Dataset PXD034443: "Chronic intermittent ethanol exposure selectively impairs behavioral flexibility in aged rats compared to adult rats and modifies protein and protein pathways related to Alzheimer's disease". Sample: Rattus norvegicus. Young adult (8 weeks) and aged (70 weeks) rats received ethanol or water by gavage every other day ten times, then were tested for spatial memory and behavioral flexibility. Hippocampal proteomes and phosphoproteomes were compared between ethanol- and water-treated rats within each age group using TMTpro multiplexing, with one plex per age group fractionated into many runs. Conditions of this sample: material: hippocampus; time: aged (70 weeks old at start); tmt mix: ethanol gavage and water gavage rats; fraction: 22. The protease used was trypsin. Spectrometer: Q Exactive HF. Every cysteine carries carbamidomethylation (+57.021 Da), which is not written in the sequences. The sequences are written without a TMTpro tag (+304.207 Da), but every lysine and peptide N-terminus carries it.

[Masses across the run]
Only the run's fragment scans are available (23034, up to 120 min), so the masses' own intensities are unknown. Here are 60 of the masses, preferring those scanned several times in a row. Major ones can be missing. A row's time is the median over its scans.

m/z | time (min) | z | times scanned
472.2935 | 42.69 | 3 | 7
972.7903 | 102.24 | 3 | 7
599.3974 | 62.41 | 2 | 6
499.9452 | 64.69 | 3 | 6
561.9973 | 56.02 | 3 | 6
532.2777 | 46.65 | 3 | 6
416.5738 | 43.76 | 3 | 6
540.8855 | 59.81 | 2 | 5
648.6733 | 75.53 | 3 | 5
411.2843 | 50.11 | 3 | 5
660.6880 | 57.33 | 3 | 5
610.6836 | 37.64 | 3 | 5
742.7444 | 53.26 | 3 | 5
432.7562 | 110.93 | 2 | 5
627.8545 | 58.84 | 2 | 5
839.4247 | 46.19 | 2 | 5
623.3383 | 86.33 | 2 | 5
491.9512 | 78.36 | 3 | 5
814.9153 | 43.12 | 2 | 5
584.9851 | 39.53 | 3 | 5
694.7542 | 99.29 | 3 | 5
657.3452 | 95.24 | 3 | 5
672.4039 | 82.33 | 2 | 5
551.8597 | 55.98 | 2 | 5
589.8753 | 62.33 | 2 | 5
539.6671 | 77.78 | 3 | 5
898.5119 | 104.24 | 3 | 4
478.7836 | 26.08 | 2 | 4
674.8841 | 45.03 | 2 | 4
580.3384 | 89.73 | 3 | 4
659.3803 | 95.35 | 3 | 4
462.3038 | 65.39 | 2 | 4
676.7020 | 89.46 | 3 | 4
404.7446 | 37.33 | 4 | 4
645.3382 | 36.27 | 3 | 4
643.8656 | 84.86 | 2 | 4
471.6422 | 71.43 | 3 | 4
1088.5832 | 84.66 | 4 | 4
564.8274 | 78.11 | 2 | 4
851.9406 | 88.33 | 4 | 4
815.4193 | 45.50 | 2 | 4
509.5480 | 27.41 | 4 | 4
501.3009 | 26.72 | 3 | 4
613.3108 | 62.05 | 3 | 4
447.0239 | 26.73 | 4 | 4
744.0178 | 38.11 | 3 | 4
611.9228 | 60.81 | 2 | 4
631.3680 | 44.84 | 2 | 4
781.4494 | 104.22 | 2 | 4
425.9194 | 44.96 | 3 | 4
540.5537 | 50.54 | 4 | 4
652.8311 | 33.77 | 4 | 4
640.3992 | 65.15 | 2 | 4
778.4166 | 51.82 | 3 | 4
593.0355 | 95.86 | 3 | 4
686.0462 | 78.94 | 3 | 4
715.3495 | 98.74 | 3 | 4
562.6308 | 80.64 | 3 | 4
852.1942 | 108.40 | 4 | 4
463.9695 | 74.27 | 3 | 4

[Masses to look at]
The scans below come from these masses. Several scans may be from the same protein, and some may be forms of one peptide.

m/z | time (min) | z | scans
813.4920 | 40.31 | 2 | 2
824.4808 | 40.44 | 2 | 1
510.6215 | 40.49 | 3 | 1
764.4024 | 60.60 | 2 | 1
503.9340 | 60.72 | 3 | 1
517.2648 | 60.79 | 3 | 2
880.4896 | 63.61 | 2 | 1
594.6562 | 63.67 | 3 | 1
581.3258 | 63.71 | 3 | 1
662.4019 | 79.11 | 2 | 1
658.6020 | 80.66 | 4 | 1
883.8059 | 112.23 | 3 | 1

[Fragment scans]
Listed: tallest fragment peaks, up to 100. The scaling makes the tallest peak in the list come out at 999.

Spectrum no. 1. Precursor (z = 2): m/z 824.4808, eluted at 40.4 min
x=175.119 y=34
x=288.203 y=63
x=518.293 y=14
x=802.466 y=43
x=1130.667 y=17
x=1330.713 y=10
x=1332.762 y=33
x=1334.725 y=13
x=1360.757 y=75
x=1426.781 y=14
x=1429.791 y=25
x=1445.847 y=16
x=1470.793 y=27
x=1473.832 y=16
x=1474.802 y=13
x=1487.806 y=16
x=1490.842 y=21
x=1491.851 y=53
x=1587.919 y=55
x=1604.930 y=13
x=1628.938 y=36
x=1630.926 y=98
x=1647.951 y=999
Best candidate: EKIETELR and a sodium ion in place of a proton (+21.982 Da), position not fixed by the fragments, 40%
Labelled peaks: [(175.119, "y1+"), (288.203, "y2+"), (518.293, "y4+"), (1130.667, "b4+"), (1332.762, "a6+"), (1360.757, "b6+"), (1445.847, "a7+"), (1473.832, "b7+"), (1647.951, "precursor+")]

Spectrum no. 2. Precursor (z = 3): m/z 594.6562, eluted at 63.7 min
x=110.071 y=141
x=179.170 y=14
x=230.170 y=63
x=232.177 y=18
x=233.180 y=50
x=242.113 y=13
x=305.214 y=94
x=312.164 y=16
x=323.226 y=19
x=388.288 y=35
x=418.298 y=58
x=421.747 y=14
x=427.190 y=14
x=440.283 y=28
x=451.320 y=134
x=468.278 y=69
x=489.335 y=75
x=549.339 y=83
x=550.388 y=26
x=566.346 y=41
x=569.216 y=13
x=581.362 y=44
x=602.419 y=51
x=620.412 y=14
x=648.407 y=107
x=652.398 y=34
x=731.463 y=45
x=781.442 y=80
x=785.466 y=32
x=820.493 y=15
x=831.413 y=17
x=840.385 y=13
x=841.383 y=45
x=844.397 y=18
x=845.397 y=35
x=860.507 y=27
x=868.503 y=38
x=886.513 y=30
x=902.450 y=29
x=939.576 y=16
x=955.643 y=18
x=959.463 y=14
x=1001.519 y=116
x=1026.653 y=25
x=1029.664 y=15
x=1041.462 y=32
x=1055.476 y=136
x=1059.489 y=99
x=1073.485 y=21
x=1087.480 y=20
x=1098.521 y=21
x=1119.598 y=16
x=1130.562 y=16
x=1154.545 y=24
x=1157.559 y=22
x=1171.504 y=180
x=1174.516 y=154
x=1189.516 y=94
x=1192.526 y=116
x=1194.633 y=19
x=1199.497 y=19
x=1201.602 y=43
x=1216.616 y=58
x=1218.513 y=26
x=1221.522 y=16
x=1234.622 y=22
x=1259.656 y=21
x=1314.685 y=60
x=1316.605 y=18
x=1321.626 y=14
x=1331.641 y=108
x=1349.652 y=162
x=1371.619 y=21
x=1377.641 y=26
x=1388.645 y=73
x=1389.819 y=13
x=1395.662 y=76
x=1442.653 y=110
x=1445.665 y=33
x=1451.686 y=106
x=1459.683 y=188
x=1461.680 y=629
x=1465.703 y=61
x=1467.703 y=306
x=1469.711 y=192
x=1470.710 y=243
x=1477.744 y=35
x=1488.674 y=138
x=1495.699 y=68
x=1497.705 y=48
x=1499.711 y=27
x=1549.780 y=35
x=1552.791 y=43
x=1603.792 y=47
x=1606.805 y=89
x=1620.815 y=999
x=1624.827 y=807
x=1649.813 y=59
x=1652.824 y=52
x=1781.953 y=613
Best candidate: YLAEVAAGDDK + a sodium ion in place of a proton (+21.982 Da) (site open), 40%
Labelled peaks: [(305.214, "whole tag"), (440.283, "a1+"), (451.320, "y1+"), (468.278, "b1+"), (566.346, "y2+"), (581.362, "b2+"), (652.398, "b3+"), (781.442, "b4+"), (831.413, "y5+"), (902.450, "y6+"), (1001.519, "y7+"), (1130.562, "y8+"), (1201.602, "y9+"), (1216.616, "b9+"), (1314.685, "y10+"), (1331.641, "b10+"), (1781.953, "precursor+")]

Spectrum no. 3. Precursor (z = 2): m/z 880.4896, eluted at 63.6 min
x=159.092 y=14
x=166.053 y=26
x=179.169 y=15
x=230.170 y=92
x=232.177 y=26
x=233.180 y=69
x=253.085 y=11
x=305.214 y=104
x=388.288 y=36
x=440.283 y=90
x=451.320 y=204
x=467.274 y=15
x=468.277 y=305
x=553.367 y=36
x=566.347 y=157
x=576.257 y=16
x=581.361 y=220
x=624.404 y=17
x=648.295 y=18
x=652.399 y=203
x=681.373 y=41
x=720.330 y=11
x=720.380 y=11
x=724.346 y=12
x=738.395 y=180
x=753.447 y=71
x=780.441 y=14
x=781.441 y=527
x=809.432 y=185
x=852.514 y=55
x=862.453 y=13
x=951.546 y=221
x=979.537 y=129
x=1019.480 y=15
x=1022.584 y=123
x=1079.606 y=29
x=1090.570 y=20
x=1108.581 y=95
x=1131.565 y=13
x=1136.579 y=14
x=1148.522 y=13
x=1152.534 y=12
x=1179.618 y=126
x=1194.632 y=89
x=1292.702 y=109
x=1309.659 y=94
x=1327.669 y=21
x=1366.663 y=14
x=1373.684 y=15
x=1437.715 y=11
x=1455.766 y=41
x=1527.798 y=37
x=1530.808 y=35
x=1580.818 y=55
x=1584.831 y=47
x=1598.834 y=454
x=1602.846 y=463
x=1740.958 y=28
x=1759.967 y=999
Best candidate: YLAEVAAGDDK, 99%
Labelled peaks: [(305.214, "whole tag"), (440.283, "a1+"), (451.320, "y1+"), (468.277, "b1+"), (553.367, "a2+"), (566.347, "y2+"), (581.361, "b2+"), (624.404, "a3+"), (652.399, "b3+"), (681.373, "y3+"), (720.380, "y4-H2O+"), (738.395, "y4+"), (753.447, "a4+"), (781.441, "b4+"), (809.432, "y5+"), (862.453, "y6-H2O+"), (951.546, "b6+"), (979.537, "y7+"), (1022.584, "b7+"), (1079.606, "b8+"), (1090.570, "y8-H2O+"), (1108.581, "y8+"), (1179.618, "y9+"), (1194.632, "b9+"), (1292.702, "y10+"), (1309.659, "b10+"), (1759.967, "precursor+")]

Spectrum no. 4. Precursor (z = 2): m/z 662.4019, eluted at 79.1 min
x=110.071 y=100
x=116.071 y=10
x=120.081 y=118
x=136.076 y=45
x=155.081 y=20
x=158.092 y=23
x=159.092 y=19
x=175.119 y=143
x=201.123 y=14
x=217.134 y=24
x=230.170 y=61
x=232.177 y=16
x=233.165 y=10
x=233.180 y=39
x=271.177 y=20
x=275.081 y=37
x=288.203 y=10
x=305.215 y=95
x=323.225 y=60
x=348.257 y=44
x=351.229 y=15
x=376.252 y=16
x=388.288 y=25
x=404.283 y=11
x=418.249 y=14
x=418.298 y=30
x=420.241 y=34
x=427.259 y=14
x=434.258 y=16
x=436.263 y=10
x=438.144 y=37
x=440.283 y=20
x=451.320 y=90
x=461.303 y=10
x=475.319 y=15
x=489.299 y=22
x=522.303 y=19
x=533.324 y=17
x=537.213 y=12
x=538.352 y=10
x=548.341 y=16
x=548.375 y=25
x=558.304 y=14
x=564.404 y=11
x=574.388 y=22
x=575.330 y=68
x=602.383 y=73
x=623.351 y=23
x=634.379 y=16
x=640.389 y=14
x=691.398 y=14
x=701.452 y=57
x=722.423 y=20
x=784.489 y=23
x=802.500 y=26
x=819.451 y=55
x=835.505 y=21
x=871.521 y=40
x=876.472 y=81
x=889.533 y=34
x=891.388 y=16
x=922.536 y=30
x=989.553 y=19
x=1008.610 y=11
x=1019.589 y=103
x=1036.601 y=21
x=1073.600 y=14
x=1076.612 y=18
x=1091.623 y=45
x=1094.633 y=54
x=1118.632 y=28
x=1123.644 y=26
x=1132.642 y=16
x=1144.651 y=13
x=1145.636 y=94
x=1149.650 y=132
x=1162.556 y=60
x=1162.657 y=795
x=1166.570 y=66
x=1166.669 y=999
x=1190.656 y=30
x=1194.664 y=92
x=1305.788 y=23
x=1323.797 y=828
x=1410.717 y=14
Best candidate: PSLVTSFIR, 90%
Labelled peaks: [(120.081, "imm F"), (158.092, "y1-NH3+"), (175.119, "y1+"), (271.177, "y2-NH3+"), (288.203, "y2+"), (305.215, "whole tag"), (461.303, "a2+"), (489.299, "b2+"), (522.303, "y4+"), (574.388, "a3+"), (602.383, "b3+"), (623.351, "y5+"), (701.452, "b4+"), (722.423, "y6+"), (784.489, "b5-H2O+"), (802.500, "b5+"), (835.505, "y7+"), (871.521, "b6-H2O+"), (889.533, "b6+"), (922.536, "y8+"), (1008.610, "a7+"), (1036.601, "b7+"), (1323.797, "precursor+")]

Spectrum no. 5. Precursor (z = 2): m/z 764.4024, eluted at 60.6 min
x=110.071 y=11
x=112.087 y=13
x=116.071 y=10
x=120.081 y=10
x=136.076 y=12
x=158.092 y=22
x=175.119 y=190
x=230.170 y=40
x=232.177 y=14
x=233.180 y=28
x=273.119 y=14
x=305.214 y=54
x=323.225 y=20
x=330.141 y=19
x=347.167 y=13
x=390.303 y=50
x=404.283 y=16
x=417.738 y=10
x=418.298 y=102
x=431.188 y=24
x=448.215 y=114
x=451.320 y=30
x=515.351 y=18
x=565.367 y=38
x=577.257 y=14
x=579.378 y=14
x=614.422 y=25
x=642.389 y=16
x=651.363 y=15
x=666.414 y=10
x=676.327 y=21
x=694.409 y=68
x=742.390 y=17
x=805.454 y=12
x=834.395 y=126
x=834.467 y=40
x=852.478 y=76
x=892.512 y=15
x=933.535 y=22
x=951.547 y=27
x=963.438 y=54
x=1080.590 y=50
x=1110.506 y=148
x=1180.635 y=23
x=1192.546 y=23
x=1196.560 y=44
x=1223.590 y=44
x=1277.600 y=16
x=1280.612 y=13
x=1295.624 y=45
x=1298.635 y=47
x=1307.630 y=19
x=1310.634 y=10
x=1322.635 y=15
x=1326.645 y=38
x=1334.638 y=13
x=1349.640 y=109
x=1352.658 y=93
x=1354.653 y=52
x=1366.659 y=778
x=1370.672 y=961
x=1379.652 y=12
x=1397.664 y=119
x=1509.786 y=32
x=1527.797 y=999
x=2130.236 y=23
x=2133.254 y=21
Best candidate: LFEASVETGDR, 99%
Labelled peaks: [(112.087, "imm R-NH3"), (120.081, "imm F"), (158.092, "y1-NH3+"), (175.119, "y1+"), (273.119, "y2-NH3+"), (305.214, "whole tag"), (330.141, "y3-NH3+"), (347.167, "y3+"), (390.303, "a1+"), (418.298, "b1+"), (431.188, "y4-NH3+"), (448.215, "y4+"), (565.367, "b2+"), (577.257, "y5+"), (666.414, "a3+"), (676.327, "y6+"), (694.409, "b3+"), (834.395, "y8+"), (834.467, "b5-H2O+"), (852.478, "b5+"), (933.535, "b6-H2O+"), (951.547, "b6+"), (963.438, "y9+"), (1080.590, "b7+"), (1110.506, "y10+"), (1527.797, "precursor+")]

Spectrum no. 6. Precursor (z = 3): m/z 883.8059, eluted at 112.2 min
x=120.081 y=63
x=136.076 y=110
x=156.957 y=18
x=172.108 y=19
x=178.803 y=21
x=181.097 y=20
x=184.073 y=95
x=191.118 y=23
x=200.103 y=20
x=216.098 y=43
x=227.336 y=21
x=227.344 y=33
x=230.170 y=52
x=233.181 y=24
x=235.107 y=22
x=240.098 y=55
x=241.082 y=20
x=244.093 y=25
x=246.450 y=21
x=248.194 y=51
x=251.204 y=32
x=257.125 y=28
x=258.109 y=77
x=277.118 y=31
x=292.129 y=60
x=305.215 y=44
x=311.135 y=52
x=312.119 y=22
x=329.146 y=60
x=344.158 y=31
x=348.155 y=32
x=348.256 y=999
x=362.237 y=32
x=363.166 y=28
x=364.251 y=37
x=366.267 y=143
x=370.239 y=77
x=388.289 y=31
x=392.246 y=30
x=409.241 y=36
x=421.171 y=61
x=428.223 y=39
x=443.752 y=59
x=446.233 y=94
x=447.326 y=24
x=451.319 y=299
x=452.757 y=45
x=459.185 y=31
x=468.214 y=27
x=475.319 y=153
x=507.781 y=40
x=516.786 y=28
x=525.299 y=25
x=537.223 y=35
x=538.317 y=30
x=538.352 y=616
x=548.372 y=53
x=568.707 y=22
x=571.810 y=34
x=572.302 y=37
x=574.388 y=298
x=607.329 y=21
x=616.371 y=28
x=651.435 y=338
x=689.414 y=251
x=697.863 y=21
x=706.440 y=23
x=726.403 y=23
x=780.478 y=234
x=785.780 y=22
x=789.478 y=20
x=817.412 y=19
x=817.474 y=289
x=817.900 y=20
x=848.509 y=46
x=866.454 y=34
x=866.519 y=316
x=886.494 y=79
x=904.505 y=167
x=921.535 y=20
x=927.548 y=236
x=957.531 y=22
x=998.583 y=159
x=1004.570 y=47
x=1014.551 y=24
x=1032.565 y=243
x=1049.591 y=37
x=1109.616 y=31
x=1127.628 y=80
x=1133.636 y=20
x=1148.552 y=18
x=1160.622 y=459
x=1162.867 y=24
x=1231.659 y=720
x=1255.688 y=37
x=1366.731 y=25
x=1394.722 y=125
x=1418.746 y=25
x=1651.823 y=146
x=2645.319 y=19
Best candidate: GIVDQSQQAYQEAFEISK, 99%
Labelled peaks: [(120.081, "imm F"), (136.076, "imm Y"), (172.108, "internal QA-CO"), (200.103, "internal QA"), (216.098, "internal QS"), (235.107, "internal AY"), (240.098, "internal QE-H2O"), (244.093, "internal DQ"), (257.125, "internal QQ"), (258.109, "internal QE"), (277.118, "internal FE"), (292.129, "internal YQ"), (305.215, "whole tag"), (311.135, "internal QEA-H2O"), (329.146, "internal QEA"), (344.158, "internal QSQ"), (348.155, "internal EAF"), (362.237, "b1+"), (363.166, "internal QAY"), (421.171, "internal YQE"), (447.326, "a2+"), (451.319, "y1+"), (459.185, "internal DQSQ"), (475.319, "b2+"), (538.352, "y2+"), (574.388, "b3+"), (651.435, "y3+"), (689.414, "b4+"), (780.478, "y4+"), (789.478, "a5+"), (817.474, "b5+"), (886.494, "b6-H2O+"), (904.505, "b6+"), (927.548, "y5+"), (998.583, "y6+"), (1004.570, "a7+"), (1014.551, "b7-H2O+"), (1032.565, "b7+"), (1109.616, "y7-H2O+"), (1127.628, "y7+"), (1160.622, "b8+"), (1231.659, "b9+"), (1255.688, "y8+"), (1366.731, "a10+"), (1394.722, "b10+"), (1418.746, "y9+"), (1651.823, "b12+")]

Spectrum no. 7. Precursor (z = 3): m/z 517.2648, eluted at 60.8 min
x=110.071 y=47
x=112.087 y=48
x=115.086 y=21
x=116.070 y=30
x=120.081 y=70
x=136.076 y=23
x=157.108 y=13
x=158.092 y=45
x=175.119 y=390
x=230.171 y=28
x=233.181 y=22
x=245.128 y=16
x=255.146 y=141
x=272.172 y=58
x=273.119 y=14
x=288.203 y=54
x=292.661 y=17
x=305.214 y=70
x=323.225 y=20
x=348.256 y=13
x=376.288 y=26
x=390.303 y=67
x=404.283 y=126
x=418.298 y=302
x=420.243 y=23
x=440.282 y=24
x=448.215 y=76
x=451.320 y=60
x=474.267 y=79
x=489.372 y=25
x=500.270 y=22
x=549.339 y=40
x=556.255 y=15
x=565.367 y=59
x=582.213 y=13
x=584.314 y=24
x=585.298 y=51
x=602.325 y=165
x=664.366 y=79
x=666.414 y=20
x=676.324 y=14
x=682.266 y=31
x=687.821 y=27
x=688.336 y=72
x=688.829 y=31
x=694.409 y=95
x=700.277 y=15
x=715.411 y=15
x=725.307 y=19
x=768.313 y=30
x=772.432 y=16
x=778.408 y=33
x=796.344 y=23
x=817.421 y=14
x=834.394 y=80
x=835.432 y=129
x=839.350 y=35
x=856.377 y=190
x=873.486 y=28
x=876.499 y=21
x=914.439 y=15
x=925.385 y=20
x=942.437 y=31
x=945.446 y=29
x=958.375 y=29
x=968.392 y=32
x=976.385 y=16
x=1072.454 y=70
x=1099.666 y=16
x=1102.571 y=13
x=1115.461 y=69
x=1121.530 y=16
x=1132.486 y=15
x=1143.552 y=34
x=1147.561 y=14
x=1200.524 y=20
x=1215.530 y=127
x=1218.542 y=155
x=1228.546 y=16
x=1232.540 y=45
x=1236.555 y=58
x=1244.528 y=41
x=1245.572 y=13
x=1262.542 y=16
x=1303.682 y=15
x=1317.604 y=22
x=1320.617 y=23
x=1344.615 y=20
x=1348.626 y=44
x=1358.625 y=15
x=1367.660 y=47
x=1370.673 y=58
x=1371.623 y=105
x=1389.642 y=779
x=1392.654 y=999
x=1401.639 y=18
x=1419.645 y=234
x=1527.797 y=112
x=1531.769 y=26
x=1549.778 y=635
Compared with scan 5, the neutral mass is about 21.98 Da heavier. The peaks in common include that scan's b1+, b2+, b3+, y1+ and y4+. Moved by the same mass: scan 5's b7+ to 1102.571, y8+ to 856.377, y10+ to 1132.486.
Best candidate: LFEASVETGDR plus a sodium ion in place of a proton (+21.982 Da), site not determined, 90%
Labelled peaks: [(112.087, "imm R-NH3"), (120.081, "imm F"), (157.108, "y1-H2O+"), (158.092, "y1-NH3+"), (175.119, "y1+"), (273.119, "y2-NH3+"), (305.214, "whole tag"), (390.303, "a1+"), (418.298, "b1+"), (448.215, "y4+"), (565.367, "b2+"), (582.213, "y5-NH3+"), (666.414, "a3+"), (694.409, "b3+"), (768.313, "y7-NH3+"), (839.350, "y8-NH3+"), (856.377, "y8+"), (968.392, "y9-NH3+"), (1102.571, "b7+"), (1115.461, "y10-NH3+"), (1132.486, "y10+"), (1549.778, "precursor+")]

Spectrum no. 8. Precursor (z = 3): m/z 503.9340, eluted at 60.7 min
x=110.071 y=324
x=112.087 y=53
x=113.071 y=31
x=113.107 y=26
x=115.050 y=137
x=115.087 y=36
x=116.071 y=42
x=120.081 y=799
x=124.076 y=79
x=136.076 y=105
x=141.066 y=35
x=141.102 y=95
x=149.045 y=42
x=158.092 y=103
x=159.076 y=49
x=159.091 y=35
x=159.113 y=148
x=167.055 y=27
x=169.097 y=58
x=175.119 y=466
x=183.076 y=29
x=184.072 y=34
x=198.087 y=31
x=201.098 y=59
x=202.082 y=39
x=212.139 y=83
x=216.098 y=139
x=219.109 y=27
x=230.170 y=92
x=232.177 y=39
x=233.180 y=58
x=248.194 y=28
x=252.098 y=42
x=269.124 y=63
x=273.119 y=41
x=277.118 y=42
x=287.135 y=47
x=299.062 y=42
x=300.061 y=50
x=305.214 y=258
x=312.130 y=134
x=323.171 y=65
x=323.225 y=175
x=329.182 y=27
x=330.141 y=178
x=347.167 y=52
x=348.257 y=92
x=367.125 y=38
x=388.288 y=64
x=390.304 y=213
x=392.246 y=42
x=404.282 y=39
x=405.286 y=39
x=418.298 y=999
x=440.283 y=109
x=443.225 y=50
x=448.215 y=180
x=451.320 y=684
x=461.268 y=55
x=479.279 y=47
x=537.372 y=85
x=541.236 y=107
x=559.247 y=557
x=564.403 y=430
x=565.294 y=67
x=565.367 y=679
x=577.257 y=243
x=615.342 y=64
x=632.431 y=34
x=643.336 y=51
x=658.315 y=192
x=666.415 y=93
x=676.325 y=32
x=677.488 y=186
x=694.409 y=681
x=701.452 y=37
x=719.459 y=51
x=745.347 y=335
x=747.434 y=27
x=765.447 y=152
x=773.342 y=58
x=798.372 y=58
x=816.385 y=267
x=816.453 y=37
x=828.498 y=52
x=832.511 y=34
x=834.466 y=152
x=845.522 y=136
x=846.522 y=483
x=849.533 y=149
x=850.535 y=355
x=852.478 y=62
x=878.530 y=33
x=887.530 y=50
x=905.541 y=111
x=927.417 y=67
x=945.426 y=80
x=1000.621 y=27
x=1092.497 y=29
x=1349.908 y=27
Against scan 5, this peptide measures about 18.01 Da lighter. Shared peaks include that scan's b1+, b2+, b3+, b5+, y1+, y3+ and y4+. Shifted by that mass: scan 5's y5+ to 559.247, y6+ to 658.315, y8+ to 816.385, y9+ to 945.426, y10+ to 1092.497.
Best candidate: LFEASVE[Dehydrated]TGDR, 80%; LFEAS[Dehydrated]VETGDR, 10%
Too few site-determining ions to place the modification firmly.
Labelled peaks (first sequence): [(112.087, "imm R-NH3"), (120.081, "imm F"), (141.066, "internal AS-H2O"), (158.092, "y1-NH3+"), (159.076, "internal AS"), (175.119, "y1+"), (216.098, "y4-NH3++"), (273.119, "y2-NH3+"), (277.118, "internal FE"), (305.214, "whole tag"), (330.141, "y3-NH3+"), (347.167, "y3+"), (390.304, "a1+"), (418.298, "b1+"), (448.215, "y4+"), (537.372, "a2+"), (541.236, "y5-H2O+"), (559.247, "y5+"), (565.367, "b2+"), (658.315, "y6+"), (666.415, "a3+"), (694.409, "b3+"), (745.347, "y7+"), (747.434, "b4-H2O+"), (765.447, "b4+"), (798.372, "y8-H2O+"), (816.385, "y8+"), (834.466, "b5-H2O+"), (852.478, "b5+"), (927.417, "y9-H2O+"), (945.426, "y9+"), (1092.497, "y10+")]

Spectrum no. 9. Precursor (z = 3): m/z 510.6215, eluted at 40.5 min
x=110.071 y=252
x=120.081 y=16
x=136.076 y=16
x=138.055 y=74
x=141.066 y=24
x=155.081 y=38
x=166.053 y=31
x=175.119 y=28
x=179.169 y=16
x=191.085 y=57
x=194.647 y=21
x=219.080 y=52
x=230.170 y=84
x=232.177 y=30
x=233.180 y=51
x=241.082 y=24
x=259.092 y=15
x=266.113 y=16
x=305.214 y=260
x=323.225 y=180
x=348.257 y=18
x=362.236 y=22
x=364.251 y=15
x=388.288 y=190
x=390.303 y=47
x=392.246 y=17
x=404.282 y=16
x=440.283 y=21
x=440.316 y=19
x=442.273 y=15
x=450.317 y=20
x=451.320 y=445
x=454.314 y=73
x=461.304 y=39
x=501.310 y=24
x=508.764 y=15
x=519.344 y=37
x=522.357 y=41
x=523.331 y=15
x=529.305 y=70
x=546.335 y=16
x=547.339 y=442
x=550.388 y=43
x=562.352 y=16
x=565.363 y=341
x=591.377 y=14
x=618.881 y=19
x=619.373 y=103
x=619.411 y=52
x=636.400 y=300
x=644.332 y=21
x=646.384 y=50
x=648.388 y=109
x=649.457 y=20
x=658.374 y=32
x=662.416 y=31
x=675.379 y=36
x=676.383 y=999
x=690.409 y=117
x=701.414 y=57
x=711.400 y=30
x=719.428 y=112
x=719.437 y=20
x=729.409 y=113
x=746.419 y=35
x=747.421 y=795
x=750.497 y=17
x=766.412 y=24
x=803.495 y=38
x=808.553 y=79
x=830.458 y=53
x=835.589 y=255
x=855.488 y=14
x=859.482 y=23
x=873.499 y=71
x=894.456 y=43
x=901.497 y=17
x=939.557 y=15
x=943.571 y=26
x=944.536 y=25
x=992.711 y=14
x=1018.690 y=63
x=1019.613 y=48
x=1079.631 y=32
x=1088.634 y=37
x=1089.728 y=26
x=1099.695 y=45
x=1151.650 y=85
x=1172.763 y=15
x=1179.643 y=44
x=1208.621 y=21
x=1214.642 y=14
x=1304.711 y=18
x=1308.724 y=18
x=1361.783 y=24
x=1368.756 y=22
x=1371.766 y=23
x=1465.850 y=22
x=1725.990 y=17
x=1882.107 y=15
Best candidate: LEEAM[Oxidation]ANK, 99%
Labelled peaks: [(191.085, "internal AM[Oxidation]-CO"), (219.080, "internal AM[Oxidation]"), (241.082, "internal EE-H2O"), (259.092, "internal EE"), (305.214, "whole tag"), (390.303, "a1+"), (451.320, "y1+"), (519.344, "a2+"), (547.339, "b2+"), (565.363, "y2+"), (619.373, "y3-NH3+"), (636.400, "y3+"), (648.388, "a3+"), (658.374, "b3-H2O+"), (676.383, "b3+"), (719.428, "a4+"), (719.437, "y4-CH4SO+"), (729.409, "b4-H2O+"), (747.421, "b4+"), (766.412, "y4-NH3+"), (830.458, "b5-CH4SO+"), (894.456, "b5+"), (901.497, "b6-CH4SO+")]

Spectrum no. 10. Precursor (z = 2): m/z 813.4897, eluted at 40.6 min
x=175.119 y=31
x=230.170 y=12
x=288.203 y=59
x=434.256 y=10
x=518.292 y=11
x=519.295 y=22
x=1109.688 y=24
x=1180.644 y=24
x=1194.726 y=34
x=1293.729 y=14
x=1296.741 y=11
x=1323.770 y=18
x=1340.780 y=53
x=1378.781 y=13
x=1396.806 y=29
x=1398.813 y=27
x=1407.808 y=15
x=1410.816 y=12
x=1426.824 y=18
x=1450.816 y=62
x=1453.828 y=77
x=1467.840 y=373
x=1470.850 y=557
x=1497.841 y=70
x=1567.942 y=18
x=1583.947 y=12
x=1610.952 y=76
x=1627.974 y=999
Best candidate: EKIETELR, 90%
Labelled peaks: [(175.119, "y1+"), (288.203, "y2+"), (434.256, "b1+"), (518.292, "y4+")]

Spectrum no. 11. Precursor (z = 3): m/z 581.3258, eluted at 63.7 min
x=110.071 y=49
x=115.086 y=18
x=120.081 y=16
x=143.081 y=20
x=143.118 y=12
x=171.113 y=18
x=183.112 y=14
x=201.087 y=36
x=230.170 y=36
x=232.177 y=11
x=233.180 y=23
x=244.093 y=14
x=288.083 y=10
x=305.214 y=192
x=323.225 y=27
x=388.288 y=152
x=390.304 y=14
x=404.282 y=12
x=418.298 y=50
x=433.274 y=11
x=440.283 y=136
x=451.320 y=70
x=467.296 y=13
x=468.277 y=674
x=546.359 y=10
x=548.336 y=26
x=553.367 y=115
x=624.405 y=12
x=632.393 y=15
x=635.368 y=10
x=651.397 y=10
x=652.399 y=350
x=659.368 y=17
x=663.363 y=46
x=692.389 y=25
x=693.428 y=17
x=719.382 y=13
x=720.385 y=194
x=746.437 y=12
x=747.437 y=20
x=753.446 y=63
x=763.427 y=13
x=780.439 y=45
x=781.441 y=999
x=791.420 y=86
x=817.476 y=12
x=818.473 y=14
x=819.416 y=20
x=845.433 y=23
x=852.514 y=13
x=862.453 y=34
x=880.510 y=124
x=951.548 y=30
Against scan 3, the neutral mass is about 18.01 Da lighter. The peaks in common include that scan's b1+, b3+, b4+, b6+ and y1+. Moved by the same mass: scan 3's y2+ to 548.336, y3+ to 663.363, y4+ to 720.385, y5+ to 791.420.
Best candidate: YLAEVAAGDD[Dehydrated]K, 60%; YLAEVAAGD[Dehydrated]DK, 30%
Too few site-determining ions to place the modification firmly.
Labelled peaks (first sequence): [(115.086, "internal AA-CO"), (143.081, "internal AA"), (143.118, "internal VA-CO"), (171.113, "internal VA"), (201.087, "internal AE"), (244.093, "internal AGD"), (305.214, "whole tag"), (440.283, "a1+"), (451.320, "y1+"), (468.277, "b1+"), (548.336, "y2+"), (553.367, "a2+"), (624.405, "a3+"), (652.399, "b3+"), (663.363, "y3+"), (720.385, "y4+"), (753.446, "a4+"), (763.427, "b4-H2O+"), (781.441, "b4+"), (791.420, "y5+"), (845.433, "y6-NH3+"), (852.514, "a5+"), (862.453, "y6+"), (880.510, "b5+"), (951.548, "b6+")]

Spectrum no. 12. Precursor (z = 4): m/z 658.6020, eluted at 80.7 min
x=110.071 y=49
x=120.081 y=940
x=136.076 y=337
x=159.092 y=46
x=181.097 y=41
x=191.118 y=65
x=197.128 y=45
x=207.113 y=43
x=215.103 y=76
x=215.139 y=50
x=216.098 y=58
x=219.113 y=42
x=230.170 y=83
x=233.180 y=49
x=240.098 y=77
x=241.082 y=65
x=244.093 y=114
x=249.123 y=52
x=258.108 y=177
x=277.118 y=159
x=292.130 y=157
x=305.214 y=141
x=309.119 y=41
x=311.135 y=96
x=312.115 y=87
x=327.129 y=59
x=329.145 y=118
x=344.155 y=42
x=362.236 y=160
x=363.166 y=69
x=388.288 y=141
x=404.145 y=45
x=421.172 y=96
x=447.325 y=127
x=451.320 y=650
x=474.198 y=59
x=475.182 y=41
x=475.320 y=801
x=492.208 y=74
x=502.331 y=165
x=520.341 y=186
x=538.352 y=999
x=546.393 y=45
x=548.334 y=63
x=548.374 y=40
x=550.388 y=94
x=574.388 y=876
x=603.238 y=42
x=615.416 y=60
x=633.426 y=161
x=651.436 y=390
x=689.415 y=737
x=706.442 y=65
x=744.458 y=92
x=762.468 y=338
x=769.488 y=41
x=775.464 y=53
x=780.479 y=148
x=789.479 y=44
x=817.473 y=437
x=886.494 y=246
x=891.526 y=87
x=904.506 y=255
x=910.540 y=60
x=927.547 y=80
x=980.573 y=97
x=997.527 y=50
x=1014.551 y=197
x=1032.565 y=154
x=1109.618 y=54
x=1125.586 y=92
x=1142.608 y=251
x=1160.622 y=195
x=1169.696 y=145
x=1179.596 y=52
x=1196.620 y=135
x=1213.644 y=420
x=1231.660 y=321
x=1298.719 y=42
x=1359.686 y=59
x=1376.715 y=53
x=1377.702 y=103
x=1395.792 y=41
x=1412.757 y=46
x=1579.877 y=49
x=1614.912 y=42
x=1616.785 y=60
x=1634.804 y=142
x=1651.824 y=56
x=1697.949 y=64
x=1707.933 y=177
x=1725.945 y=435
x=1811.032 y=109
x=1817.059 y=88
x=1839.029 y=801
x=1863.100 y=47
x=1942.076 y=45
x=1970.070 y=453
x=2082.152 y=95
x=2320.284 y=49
Best candidate: none found

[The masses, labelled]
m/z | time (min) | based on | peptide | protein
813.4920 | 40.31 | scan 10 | EKIETELR | Ywhaz
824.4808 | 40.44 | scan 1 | EKIETELR with a sodium ion in place of a proton (+21.982 Da); the site is not settled (only a guess) | Ywhaz, if the peptide is right
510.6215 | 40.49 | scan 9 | LEEAM[Oxidation]ANK | Gsto1
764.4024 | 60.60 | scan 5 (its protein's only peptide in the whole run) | LFEASVETGDR | Lap3 (rests on one peptide)
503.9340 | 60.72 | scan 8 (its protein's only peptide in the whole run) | LFEASVE[Dehydrated]TGDR (site uncertain) | Lap3 (rests on one peptide)
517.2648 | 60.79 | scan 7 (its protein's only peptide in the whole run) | LFEASVETGDR plus a sodium ion in place of a proton (+21.982 Da), site not determined | Lap3 (rests on one peptide)
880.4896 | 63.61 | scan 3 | YLAEVAAGDDK | Ywhaz
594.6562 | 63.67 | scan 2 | YLAEVAAGDDK plus a sodium ion in place of a proton (+21.982 Da), site not determined (only a guess) | Ywhaz, if the peptide is right
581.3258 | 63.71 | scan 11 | YLAEVAAGDD[Dehydrated]K (site uncertain) | Ywhaz
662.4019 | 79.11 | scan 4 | PSLVTSFIR | Gsto1
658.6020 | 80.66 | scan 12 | unknown | -
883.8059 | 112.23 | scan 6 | GIVDQSQQAYQEAFEISK | Ywhaz

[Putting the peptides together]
- Scans 3, 6, 10 and 11: 3 peptides of 14-3-3 protein zeta/delta (Ywhaz, P63102). These scans cover residues 84-91, 128-138 and 140-157 of its 245 residues. Scans 1 and 2 may belong here too.
- Scans 4 and 9: 2 peptides of Glutathione S-transferase omega-1 (Gsto1, Q9Z339). These scans cover residues 124-132 and 153-160 of its 241 residues.